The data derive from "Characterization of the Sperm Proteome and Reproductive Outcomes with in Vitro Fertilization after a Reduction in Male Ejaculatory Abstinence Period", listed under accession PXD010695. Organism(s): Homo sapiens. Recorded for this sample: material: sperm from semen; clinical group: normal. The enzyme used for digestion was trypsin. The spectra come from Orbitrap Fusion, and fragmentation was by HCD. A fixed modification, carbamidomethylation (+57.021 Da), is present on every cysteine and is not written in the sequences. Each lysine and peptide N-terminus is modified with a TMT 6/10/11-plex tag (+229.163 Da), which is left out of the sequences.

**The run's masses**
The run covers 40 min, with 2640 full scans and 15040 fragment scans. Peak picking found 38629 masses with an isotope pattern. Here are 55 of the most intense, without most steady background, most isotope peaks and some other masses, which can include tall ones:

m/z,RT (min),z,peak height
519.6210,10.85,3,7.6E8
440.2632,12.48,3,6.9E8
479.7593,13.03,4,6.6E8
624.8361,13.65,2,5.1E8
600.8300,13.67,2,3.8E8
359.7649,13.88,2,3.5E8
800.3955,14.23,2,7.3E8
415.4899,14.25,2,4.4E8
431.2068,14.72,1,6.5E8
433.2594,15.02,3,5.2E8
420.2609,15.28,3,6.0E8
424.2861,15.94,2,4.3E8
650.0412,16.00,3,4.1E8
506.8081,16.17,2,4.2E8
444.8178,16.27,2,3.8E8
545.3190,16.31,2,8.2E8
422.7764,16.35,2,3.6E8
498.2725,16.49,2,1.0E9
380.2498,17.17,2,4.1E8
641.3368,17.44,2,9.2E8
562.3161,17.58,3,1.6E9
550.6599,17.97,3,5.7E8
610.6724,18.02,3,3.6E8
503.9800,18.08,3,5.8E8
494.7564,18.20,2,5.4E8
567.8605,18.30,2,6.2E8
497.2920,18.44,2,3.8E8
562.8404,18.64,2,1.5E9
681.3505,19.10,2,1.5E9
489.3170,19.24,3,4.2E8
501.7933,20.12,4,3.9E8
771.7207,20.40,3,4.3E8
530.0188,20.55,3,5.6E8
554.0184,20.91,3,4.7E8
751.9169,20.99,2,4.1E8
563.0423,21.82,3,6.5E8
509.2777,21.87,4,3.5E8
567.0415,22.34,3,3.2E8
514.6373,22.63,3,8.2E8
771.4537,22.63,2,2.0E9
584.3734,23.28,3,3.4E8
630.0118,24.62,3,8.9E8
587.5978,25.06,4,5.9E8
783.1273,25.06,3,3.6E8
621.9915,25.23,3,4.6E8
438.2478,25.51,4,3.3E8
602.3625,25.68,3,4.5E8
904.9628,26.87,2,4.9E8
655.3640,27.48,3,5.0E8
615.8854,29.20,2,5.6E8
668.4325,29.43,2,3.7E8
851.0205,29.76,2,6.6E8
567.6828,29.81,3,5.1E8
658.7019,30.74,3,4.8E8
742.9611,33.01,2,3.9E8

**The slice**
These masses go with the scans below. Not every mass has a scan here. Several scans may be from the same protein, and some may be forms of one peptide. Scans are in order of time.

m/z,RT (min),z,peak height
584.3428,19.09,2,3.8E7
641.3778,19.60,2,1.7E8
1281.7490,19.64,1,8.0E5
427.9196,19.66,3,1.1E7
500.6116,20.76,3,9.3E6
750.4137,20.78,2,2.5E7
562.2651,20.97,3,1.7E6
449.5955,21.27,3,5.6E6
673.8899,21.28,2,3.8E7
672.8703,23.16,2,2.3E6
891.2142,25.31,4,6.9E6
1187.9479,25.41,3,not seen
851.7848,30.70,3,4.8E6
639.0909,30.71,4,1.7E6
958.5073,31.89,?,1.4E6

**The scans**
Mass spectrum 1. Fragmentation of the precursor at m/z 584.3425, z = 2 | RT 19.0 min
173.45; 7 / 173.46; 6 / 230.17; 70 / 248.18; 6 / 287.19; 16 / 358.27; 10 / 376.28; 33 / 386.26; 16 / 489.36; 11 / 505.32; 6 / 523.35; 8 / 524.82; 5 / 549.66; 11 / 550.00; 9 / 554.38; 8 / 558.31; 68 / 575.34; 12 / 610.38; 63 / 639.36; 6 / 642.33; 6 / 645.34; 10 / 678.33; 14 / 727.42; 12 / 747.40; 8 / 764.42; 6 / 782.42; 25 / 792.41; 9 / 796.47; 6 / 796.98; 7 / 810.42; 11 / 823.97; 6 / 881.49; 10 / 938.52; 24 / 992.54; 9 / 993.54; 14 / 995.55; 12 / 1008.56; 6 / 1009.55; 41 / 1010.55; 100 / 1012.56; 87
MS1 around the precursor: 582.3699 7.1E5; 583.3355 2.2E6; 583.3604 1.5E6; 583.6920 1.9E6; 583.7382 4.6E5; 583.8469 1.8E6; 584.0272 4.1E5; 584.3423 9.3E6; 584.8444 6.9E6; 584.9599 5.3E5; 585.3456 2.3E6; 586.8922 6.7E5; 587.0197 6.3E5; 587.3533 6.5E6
Hits:
#1 GVGDSFK - 99%
Matched peaks:
173.45; 7 unassigned / 173.46; 6 unassigned / 230.17; 70 cleaved tag / 248.18; 6 unassigned / 287.19; 16 b1+ / 358.27; 10 a2+ / 376.28; 33 y1+ / 386.26; 16 b2+ / 489.36; 11 unassigned / 505.32; 6 unassigned / 523.35; 8 y2+ / 524.82; 5 unassigned / 549.66; 11 unassigned / 550.00; 9 unassigned / 554.38; 8 unassigned / 558.31; 68 b4+ / 575.34; 12 prec-H2O++ / 610.38; 63 y3+ / 639.36; 6 unassigned / 642.33; 6 unassigned / 645.34; 10 b5+ / 678.33; 14 unassigned / 727.42; 12 unassigned / 747.40; 8 unassigned / 764.42; 6 y5-H2O+ / 782.42; 25 y5+ / 792.41; 9 b6+ / 796.47; 6 unassigned / 796.98; 7 unassigned / 810.42; 11 unassigned / 823.97; 6 unassigned / 881.49; 10 y6+ / 938.52; 24 unassigned / 992.54; 9 unassigned / 993.54; 14 unassigned / 995.55; 12 unassigned / 1008.56; 6 unassigned / 1009.55; 41 unassigned / 1010.55; 100 unassigned / 1012.56; 87 unassigned

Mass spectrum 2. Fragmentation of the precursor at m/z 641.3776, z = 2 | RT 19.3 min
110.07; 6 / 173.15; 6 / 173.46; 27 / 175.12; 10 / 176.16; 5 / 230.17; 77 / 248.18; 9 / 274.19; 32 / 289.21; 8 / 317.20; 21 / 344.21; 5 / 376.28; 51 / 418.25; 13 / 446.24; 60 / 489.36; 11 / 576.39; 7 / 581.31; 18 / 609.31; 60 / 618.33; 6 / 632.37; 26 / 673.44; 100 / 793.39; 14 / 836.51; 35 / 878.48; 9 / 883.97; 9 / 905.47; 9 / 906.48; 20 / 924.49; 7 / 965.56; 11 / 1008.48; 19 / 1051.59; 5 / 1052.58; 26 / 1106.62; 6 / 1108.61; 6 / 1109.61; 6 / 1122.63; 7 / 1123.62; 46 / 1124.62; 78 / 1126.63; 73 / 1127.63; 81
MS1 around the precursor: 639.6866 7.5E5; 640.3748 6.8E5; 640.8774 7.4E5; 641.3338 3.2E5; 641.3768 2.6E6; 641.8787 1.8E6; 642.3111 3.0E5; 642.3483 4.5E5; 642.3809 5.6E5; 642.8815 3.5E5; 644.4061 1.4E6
Hits:
#1 SEYPSIK - 99%
Matched peaks:
110.07; 6 unassigned / 173.15; 6 unassigned / 173.46; 27 unassigned / 175.12; 10 unassigned / 176.16; 5 unassigned / 230.17; 77 cleaved tag / 248.18; 9 unassigned / 274.19; 32 unassigned / 289.21; 8 a1+ / 317.20; 21 b1+ / 344.21; 5 unassigned / 376.28; 51 y1+ / 418.25; 13 a2+ / 446.24; 60 b2+ / 489.36; 11 y2+ / 576.39; 7 y3+ / 581.31; 18 a3+ / 609.31; 60 b3+ / 618.33; 6 unassigned / 632.37; 26 prec-H2O++ / 673.44; 100 y4+ / 793.39; 14 b5+ / 836.51; 35 y5+ / 878.48; 9 a6+ / 883.97; 9 unassigned / 905.47; 9 unassigned / 906.48; 20 b6+ / 924.49; 7 unassigned / 965.56; 11 y6+ / 1008.48; 19 unassigned / 1051.59; 5 unassigned / 1052.58; 26 unassigned / 1106.62; 6 unassigned / 1108.61; 6 unassigned / 1109.61; 6 unassigned / 1122.63; 7 unassigned / 1123.62; 46 unassigned / 1124.62; 78 unassigned / 1126.63; 73 unassigned / 1127.63; 81 unassigned

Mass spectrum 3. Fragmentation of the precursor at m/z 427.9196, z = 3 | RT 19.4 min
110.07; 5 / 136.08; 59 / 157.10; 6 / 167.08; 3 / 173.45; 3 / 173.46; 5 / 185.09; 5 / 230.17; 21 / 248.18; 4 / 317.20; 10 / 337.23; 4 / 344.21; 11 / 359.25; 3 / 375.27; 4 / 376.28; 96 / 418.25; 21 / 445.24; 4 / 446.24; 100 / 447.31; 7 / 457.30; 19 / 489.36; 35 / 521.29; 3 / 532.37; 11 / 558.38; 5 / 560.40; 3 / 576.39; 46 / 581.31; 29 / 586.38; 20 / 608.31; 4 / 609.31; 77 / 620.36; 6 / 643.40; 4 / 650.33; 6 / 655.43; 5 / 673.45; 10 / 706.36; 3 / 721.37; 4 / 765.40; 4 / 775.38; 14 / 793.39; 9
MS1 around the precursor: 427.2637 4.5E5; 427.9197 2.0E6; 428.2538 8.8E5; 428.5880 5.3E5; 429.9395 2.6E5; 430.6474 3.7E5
The same neutral mass as scan 2, in a different charge state and at about the same time. Recurring here: that scan's b1+, b2+, b3+, b5+, y1+, y2+, y3+ and y4+.
Hits:
#1 SEYPSIK - 99%
Matched peaks:
110.07; 5 unassigned / 136.08; 59 imm Y / 157.10; 6 internal-PS-CO / 167.08; 3 internal-PS-H2O / 173.45; 3 unassigned / 173.46; 5 unassigned / 185.09; 5 internal-PS / 230.17; 21 cleaved tag / 248.18; 4 unassigned / 317.20; 10 b1+ / 337.23; 4 y4++ / 344.21; 11 unassigned / 359.25; 3 y1-NH3+ / 375.27; 4 unassigned / 376.28; 96 y1+ / 418.25; 21 a2+ / 445.24; 4 unassigned / 446.24; 100 b2+ / 447.31; 7 unassigned / 457.30; 19 unassigned / 489.36; 35 y2+ / 521.29; 3 unassigned / 532.37; 11 unassigned / 558.38; 5 y3-H2O+ / 560.40; 3 unassigned / 576.39; 46 y3+ / 581.31; 29 a3+ / 586.38; 20 unassigned / 608.31; 4 unassigned / 609.31; 77 b3+ / 620.36; 6 unassigned / 643.40; 4 unassigned / 650.33; 6 unassigned / 655.43; 5 y4-H2O+ / 673.45; 10 y4+ / 706.36; 3 b4+ / 721.37; 4 unassigned / 765.40; 4 a5+ / 775.38; 14 b5-H2O+ / 793.39; 9 b5+

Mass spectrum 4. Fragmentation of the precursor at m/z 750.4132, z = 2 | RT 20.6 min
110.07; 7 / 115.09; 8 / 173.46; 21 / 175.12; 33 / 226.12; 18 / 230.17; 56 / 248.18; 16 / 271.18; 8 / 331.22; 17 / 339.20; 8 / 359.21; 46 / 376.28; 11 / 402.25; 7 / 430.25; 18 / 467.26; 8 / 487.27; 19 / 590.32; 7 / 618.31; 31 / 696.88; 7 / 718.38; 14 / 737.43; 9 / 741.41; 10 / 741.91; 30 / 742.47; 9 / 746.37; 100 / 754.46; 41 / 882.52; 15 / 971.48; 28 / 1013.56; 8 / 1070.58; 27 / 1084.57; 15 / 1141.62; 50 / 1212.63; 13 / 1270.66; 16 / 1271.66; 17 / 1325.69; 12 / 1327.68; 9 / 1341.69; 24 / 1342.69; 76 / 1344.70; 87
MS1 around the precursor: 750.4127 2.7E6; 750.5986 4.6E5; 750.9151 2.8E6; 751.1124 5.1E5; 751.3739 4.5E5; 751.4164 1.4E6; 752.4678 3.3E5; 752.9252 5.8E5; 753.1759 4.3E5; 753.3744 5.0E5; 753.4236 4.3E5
Hits:
#1 EAGMQPQLQIR - 99%
Matched peaks:
110.07; 7 unassigned / 115.09; 8 unassigned / 173.46; 21 unassigned / 175.12; 33 y1+ / 226.12; 18 internal-QP / 230.17; 56 cleaved tag / 248.18; 16 unassigned / 271.18; 8 y2-NH3+ / 331.22; 17 a1+ / 339.20; 8 internal-PQL / 359.21; 46 b1+ / 376.28; 11 unassigned / 402.25; 7 a2+ / 430.25; 18 b2+ / 467.26; 8 internal-QPQL / 487.27; 19 b3+ / 590.32; 7 a4+ / 618.31; 31 b4+ / 696.88; 7 unassigned / 718.38; 14 a5+ / 737.43; 9 y6-NH3+ / 741.41; 10 prec-H2O++ / 741.91; 30 prec-NH3++ / 742.47; 9 unassigned / 746.37; 100 b5+ / 754.46; 41 y6+ / 882.52; 15 y7+ / 971.48; 28 b7+ / 1013.56; 8 y8+ / 1070.58; 27 y9+ / 1084.57; 15 b8+ / 1141.62; 50 y10+ / 1212.63; 13 b9+ / 1270.66; 16 unassigned / 1271.66; 17 unassigned / 1325.69; 12 unassigned / 1327.68; 9 unassigned / 1341.69; 24 unassigned / 1342.69; 76 unassigned / 1344.70; 87 unassigned

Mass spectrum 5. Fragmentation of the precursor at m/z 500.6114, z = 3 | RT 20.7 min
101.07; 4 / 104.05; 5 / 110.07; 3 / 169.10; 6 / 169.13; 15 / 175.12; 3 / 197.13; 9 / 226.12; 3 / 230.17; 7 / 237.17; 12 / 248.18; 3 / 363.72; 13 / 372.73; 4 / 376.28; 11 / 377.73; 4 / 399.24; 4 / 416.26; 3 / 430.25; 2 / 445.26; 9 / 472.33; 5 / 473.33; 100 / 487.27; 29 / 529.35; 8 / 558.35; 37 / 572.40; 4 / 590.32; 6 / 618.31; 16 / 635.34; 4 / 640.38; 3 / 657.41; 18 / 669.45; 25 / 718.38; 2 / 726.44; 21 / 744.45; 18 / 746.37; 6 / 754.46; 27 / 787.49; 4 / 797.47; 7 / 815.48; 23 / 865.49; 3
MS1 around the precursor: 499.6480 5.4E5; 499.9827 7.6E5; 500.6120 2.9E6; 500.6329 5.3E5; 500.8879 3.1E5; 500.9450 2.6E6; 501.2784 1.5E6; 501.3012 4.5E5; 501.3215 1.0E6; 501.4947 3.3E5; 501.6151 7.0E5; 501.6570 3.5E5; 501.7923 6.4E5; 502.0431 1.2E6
Same neutral mass as scan 4, in a different charge state and at about the same time. Recurring here: that scan's b2+, b3+, b4+, b5+, y1+ and y6+.
Hits:
#1 EAGMQPQLQIR - 99%
Matched peaks:
101.07; 4 imm Q / 104.05; 5 imm M / 110.07; 3 unassigned / 169.10; 6 unassigned / 169.13; 15 unassigned / 175.12; 3 y1+ / 197.13; 9 unassigned / 226.12; 3 unassigned / 230.17; 7 cleaved tag / 237.17; 12 unassigned / 248.18; 3 unassigned / 363.72; 13 unassigned / 372.73; 4 unassigned / 376.28; 11 unassigned / 377.73; 4 y6++ / 399.24; 4 y3-NH3+ / 416.26; 3 y3+ / 430.25; 2 b2+ / 445.26; 9 unassigned / 472.33; 5 unassigned / 473.33; 100 unassigned / 487.27; 29 b3+ / 529.35; 8 y4+ / 558.35; 37 unassigned / 572.40; 4 unassigned / 590.32; 6 a4+ / 618.31; 16 b4+ / 635.34; 4 unassigned / 640.38; 3 y5-NH3+ / 657.41; 18 unassigned / 669.45; 25 unassigned / 718.38; 2 a5+ / 726.44; 21 unassigned / 744.45; 18 unassigned / 746.37; 6 b5+ / 754.46; 27 y6+ / 787.49; 4 unassigned / 797.47; 7 unassigned / 815.48; 23 unassigned / 865.49; 3 y7-NH3+

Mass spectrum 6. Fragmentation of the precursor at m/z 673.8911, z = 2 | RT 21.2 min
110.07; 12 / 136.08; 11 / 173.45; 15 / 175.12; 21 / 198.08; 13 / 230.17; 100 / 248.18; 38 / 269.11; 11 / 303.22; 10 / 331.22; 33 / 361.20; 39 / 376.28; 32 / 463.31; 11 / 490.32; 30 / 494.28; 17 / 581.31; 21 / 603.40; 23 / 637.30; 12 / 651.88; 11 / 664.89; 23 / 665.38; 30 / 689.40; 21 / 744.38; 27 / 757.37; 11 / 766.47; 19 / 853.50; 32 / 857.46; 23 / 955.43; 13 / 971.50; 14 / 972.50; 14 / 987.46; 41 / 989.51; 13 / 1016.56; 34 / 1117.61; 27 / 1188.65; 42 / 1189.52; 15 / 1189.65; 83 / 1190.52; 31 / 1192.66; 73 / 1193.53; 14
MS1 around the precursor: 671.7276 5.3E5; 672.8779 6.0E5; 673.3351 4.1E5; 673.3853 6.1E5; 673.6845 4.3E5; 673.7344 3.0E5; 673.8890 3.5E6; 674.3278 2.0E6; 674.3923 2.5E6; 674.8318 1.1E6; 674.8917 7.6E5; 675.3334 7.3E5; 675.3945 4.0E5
Hits:
#1 TYSYLNK - 99%
Matched peaks:
110.07; 12 unassigned / 136.08; 11 imm Y / 173.45; 15 unassigned / 175.12; 21 unassigned / 198.08; 13 unassigned / 230.17; 100 cleaved tag / 248.18; 38 unassigned / 269.11; 11 unassigned / 303.22; 10 a1+ / 331.22; 33 b1+ / 361.20; 39 unassigned / 376.28; 32 y1+ / 463.31; 11 unassigned / 490.32; 30 y2+ / 494.28; 17 b2+ / 581.31; 21 b3+ / 603.40; 23 y3+ / 637.30; 12 unassigned / 651.88; 11 unassigned / 664.89; 23 prec-H2O++ / 665.38; 30 prec-NH3++ / 689.40; 21 unassigned / 744.38; 27 b4+ / 757.37; 11 unassigned / 766.47; 19 y4+ / 853.50; 32 y5+ / 857.46; 23 b5+ / 955.43; 13 unassigned / 971.50; 14 b6+ / 972.50; 14 unassigned / 987.46; 41 unassigned / 989.51; 13 unassigned / 1016.56; 34 y6+ / 1117.61; 27 unassigned / 1188.65; 42 unassigned / 1189.52; 15 unassigned / 1189.65; 83 unassigned / 1190.52; 31 unassigned / 1192.66; 73 unassigned / 1193.53; 14 unassigned

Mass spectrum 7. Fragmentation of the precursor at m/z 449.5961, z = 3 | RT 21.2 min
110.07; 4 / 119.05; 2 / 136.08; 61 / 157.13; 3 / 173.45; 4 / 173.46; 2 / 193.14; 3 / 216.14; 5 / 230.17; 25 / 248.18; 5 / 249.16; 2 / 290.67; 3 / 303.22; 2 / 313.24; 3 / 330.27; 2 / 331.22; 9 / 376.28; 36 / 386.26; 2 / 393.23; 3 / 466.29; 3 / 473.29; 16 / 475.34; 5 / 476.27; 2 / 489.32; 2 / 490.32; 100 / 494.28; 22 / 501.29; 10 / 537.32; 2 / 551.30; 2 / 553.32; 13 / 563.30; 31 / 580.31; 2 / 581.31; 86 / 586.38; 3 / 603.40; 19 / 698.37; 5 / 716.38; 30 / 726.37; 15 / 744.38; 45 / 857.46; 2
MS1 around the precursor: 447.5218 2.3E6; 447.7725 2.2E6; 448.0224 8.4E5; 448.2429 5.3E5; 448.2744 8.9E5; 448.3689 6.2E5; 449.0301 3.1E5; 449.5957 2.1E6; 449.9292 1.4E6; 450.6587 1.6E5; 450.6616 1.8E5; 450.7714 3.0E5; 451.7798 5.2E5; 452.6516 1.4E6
The same neutral mass as scan 6, in a different charge state and at about the same time. The peaks in common include that scan's b1+, b2+, b3+, b4+, b5+, y1+, y2+ and y3+.
Hits:
#1 TYSYLNK - 99%
Matched peaks:
110.07; 4 unassigned / 119.05; 2 unassigned / 136.08; 61 imm Y / 157.13; 3 unassigned / 173.45; 4 unassigned / 173.46; 2 unassigned / 193.14; 3 unassigned / 216.14; 5 unassigned / 230.17; 25 cleaved tag / 248.18; 5 unassigned / 249.16; 2 unassigned / 290.67; 3 unassigned / 303.22; 2 a1+ / 313.24; 3 unassigned / 330.27; 2 unassigned / 331.22; 9 b1+ / 376.28; 36 y1+ / 386.26; 2 unassigned / 393.23; 3 unassigned / 466.29; 3 a2+ / 473.29; 16 y2-NH3+ / 475.34; 5 unassigned / 476.27; 2 b2-H2O+ / 489.32; 2 unassigned / 490.32; 100 y2+ / 494.28; 22 b2+ / 501.29; 10 unassigned / 537.32; 2 unassigned / 551.30; 2 unassigned / 553.32; 13 a3+ / 563.30; 31 b3-H2O+ / 580.31; 2 unassigned / 581.31; 86 b3+ / 586.38; 3 y3-NH3+ / 603.40; 19 y3+ / 698.37; 5 unassigned / 716.38; 30 a4+ / 726.37; 15 b4-H2O+ / 744.38; 45 b4+ / 857.46; 2 b5+

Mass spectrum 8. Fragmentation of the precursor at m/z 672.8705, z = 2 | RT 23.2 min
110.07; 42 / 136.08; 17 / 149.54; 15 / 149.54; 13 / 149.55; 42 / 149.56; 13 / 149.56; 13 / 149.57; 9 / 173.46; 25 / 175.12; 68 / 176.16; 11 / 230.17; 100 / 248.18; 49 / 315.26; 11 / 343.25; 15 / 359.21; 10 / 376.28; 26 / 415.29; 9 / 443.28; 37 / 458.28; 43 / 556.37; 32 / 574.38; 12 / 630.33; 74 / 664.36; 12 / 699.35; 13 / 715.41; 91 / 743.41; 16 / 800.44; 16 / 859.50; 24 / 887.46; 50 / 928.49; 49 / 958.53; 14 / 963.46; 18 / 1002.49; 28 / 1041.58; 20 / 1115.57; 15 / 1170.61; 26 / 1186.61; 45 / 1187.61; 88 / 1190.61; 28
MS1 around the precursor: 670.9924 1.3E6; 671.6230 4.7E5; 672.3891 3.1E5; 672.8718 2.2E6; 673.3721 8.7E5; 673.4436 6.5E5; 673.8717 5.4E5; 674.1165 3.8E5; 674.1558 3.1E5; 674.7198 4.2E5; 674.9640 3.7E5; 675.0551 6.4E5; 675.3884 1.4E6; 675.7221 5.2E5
Hits:
#1 LDGDLGQIER - 99%
Matched peaks:
110.07; 42 unassigned / 136.08; 17 unassigned / 149.54; 15 unassigned / 149.54; 13 unassigned / 149.55; 42 unassigned / 149.56; 13 unassigned / 149.56; 13 unassigned / 149.57; 9 unassigned / 173.46; 25 unassigned / 175.12; 68 y1+ / 176.16; 11 unassigned / 230.17; 100 cleaved tag / 248.18; 49 unassigned / 315.26; 11 a1+ / 343.25; 15 b1+ / 359.21; 10 unassigned / 376.28; 26 unassigned / 415.29; 9 unassigned / 443.28; 37 unassigned / 458.28; 43 b2+ / 556.37; 32 unassigned / 574.38; 12 unassigned / 630.33; 74 b4+ / 664.36; 12 prec-NH3++ / 699.35; 13 unassigned / 715.41; 91 y6+ / 743.41; 16 b5+ / 800.44; 16 b6+ / 859.50; 24 unassigned / 887.46; 50 y8+ / 928.49; 49 b7+ / 958.53; 14 unassigned / 963.46; 18 unassigned / 1002.49; 28 y9+ / 1041.58; 20 b8+ / 1115.57; 15 unassigned / 1170.61; 26 unassigned / 1186.61; 45 unassigned / 1187.61; 88 unassigned / 1190.61; 28 unassigned

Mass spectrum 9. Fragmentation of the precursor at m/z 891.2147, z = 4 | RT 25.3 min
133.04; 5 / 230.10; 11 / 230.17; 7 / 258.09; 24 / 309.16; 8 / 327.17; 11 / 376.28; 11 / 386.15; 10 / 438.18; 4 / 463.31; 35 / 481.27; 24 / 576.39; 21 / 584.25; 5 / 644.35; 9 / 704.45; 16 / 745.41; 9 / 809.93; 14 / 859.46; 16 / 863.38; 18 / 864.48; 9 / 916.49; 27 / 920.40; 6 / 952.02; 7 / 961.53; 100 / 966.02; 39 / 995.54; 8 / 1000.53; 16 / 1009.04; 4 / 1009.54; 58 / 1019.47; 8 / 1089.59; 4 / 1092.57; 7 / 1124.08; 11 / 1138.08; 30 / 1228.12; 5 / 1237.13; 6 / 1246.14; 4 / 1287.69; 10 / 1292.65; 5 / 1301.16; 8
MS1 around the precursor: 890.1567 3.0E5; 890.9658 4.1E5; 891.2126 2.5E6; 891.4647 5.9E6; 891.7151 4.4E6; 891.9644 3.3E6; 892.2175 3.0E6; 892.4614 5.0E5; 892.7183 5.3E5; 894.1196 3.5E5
Hits:
#1 DCGSVDGVIKEVNVSPCPTQPCQLSK - 99%
Matched peaks:
133.04; 5 imm C(cam) / 230.10; 11 internal-PC-CO / 230.17; 7 cleaved tag / 258.09; 24 internal-PC / 309.16; 8 internal-PTQ-H2O / 327.17; 11 internal-PTQ / 376.28; 11 y1+ / 386.15; 10 internal-QPC / 438.18; 4 unassigned / 463.31; 35 y2+ / 481.27; 24 y6++ / 576.39; 21 y3+ / 584.25; 5 internal-PCPTQ / 644.35; 9 y9++ / 704.45; 16 y4+ / 745.41; 9 b10++ / 809.93; 14 b11++ / 859.46; 16 b12++ / 863.38; 18 b6+ / 864.48; 9 y5+ / 916.49; 27 b13++ / 920.40; 6 b7+ / 952.02; 7 unassigned / 961.53; 100 y6+ / 966.02; 39 b14++ / 995.54; 8 unassigned / 1000.53; 16 b15-H2O++ / 1009.04; 4 unassigned / 1009.54; 58 b15++ / 1019.47; 8 b8+ / 1089.59; 4 y7+ / 1092.57; 7 unassigned / 1124.08; 11 unassigned / 1138.08; 30 b17++ / 1228.12; 5 b19-H2O++ / 1237.13; 6 b19++ / 1246.14; 4 unassigned / 1287.69; 10 y9+ / 1292.65; 5 b20-NH3++ / 1301.16; 8 b20++

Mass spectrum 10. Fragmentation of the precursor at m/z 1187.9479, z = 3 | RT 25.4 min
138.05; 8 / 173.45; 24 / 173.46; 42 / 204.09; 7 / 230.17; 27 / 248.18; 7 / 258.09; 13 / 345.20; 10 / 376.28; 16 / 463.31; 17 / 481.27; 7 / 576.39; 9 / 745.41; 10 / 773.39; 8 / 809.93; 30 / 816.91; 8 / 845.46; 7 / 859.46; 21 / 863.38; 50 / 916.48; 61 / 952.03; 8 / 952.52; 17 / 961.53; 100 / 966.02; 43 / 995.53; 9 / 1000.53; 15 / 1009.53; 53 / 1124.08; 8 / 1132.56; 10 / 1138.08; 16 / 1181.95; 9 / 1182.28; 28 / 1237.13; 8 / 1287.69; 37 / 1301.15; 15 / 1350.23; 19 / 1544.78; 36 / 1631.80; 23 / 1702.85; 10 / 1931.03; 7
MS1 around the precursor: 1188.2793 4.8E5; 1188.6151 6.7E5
Same neutral mass as scan 9, at another charge and at about the same time. Recurring here: that scan's b19++, b20++, y1+, y2+, y3+, y6+, y6++ and y9+.
Hits:
#1 DCGSVDGVIKEVNVSPCPTQPCQLSK - 99%
Matched peaks:
138.05; 8 unassigned / 173.45; 24 unassigned / 173.46; 42 unassigned / 204.09; 7 unassigned / 230.17; 27 cleaved tag / 248.18; 7 unassigned / 258.09; 13 internal-PC / 345.20; 10 b1+ / 376.28; 16 y1+ / 463.31; 17 y2+ / 481.27; 7 y6++ / 576.39; 9 y3+ / 745.41; 10 b10++ / 773.39; 8 unassigned / 809.93; 30 b11++ / 816.91; 8 unassigned / 845.46; 7 unassigned / 859.46; 21 b12++ / 863.38; 50 b6+ / 916.48; 61 b13++ / 952.03; 8 unassigned / 952.52; 17 unassigned / 961.53; 100 y6+ / 966.02; 43 b14++ / 995.53; 9 unassigned / 1000.53; 15 b15-H2O++ / 1009.53; 53 b15++ / 1124.08; 8 unassigned / 1132.56; 10 b9+ / 1138.08; 16 b17++ / 1181.95; 9 prec-H2O+++ / 1182.28; 28 prec-NH3+++ / 1237.13; 8 b19++ / 1287.69; 37 y9+ / 1301.15; 15 b20++ / 1350.23; 19 y20++ / 1544.78; 36 y11+ / 1631.80; 23 y12+ / 1702.85; 10 unassigned / 1931.03; 7 b14+

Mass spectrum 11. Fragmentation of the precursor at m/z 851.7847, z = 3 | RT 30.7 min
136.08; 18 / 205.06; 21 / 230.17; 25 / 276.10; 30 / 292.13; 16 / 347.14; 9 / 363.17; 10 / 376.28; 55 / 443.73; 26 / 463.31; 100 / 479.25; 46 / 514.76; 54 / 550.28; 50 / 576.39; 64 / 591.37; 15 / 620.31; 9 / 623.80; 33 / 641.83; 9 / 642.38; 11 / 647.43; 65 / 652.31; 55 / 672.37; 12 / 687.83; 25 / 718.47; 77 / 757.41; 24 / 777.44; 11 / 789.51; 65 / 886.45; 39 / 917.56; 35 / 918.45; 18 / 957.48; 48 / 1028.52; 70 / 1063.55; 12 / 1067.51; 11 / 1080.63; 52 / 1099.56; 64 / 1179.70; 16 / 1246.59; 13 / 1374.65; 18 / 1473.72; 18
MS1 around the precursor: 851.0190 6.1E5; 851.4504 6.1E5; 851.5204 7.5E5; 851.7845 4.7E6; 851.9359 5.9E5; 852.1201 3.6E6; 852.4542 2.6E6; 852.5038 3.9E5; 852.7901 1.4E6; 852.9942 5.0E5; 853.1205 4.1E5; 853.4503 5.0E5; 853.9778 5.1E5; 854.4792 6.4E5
Hits:
#1 NINADEAAAM[Oxidation]GAVYQAAALSK - 99%
Matched peaks:
136.08; 18 imm Y / 205.06; 21 internal-M[Oxidation]G / 230.17; 25 cleaved tag / 276.10; 30 internal-AM[Oxidation]G / 292.13; 16 internal-YQ / 347.14; 9 internal-AAM[Oxidation]G / 363.17; 10 internal-YQA / 376.28; 55 y1+ / 443.73; 26 unassigned / 463.31; 100 y2+ / 479.25; 46 unassigned / 514.76; 54 unassigned / 550.28; 50 unassigned / 576.39; 64 y3+ / 591.37; 15 unassigned / 620.31; 9 unassigned / 623.80; 33 unassigned / 641.83; 9 unassigned / 642.38; 11 b4+ / 647.43; 65 y4+ / 652.31; 55 unassigned / 672.37; 12 unassigned / 687.83; 25 unassigned / 718.47; 77 y5+ / 757.41; 24 b5+ / 777.44; 11 unassigned / 789.51; 65 y6+ / 886.45; 39 b6+ / 917.56; 35 y7+ / 918.45; 18 unassigned / 957.48; 48 b7+ / 1028.52; 70 b8+ / 1063.55; 12 unassigned / 1067.51; 11 unassigned / 1080.63; 52 y8+ / 1099.56; 64 b9+ / 1179.70; 16 y9+ / 1246.59; 13 b10+ / 1374.65; 18 b12+ / 1473.72; 18 b13+

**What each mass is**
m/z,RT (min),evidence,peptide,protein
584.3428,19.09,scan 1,GVGDSFK,HYOU1
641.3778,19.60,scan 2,SEYPSIK,NPC2
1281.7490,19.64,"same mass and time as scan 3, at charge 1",SEYPSIK,NPC2
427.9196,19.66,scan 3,SEYPSIK,NPC2
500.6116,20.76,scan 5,EAGMQPQLQIR,HYOU1
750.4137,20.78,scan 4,EAGMQPQLQIR,HYOU1
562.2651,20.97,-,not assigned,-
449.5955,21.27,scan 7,TYSYLNK,NPC2
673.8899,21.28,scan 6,TYSYLNK,NPC2
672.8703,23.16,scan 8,LDGDLGQIER,EVPL
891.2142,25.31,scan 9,DCGSVDGVIKEVNVSPCPTQPCQLSK,NPC2
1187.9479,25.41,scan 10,DCGSVDGVIKEVNVSPCPTQPCQLSK,NPC2
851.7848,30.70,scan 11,NINADEAAAM[Oxidation]GAVYQAAALSK,HYOU1
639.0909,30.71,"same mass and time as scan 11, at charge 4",NINADEAAAM[Oxidation]GAVYQAAALSK,HYOU1
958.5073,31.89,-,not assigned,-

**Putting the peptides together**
- Scans 1, 4, 5 and 11: 3 peptides of Hypoxia up-regulated protein 1 (HYOU1, Q9Y4L1). These scans cover residues 252-262, 408-428 and 523-529 of its 999 residues.
- Scans 2, 3, 6, 7, 9 and 10: 3 peptides of NPC intracellular cholesterol transporter 2 (NPC2, P61916). These scans cover residues 26-51, 106-112 and 117-123 of its 151 residues.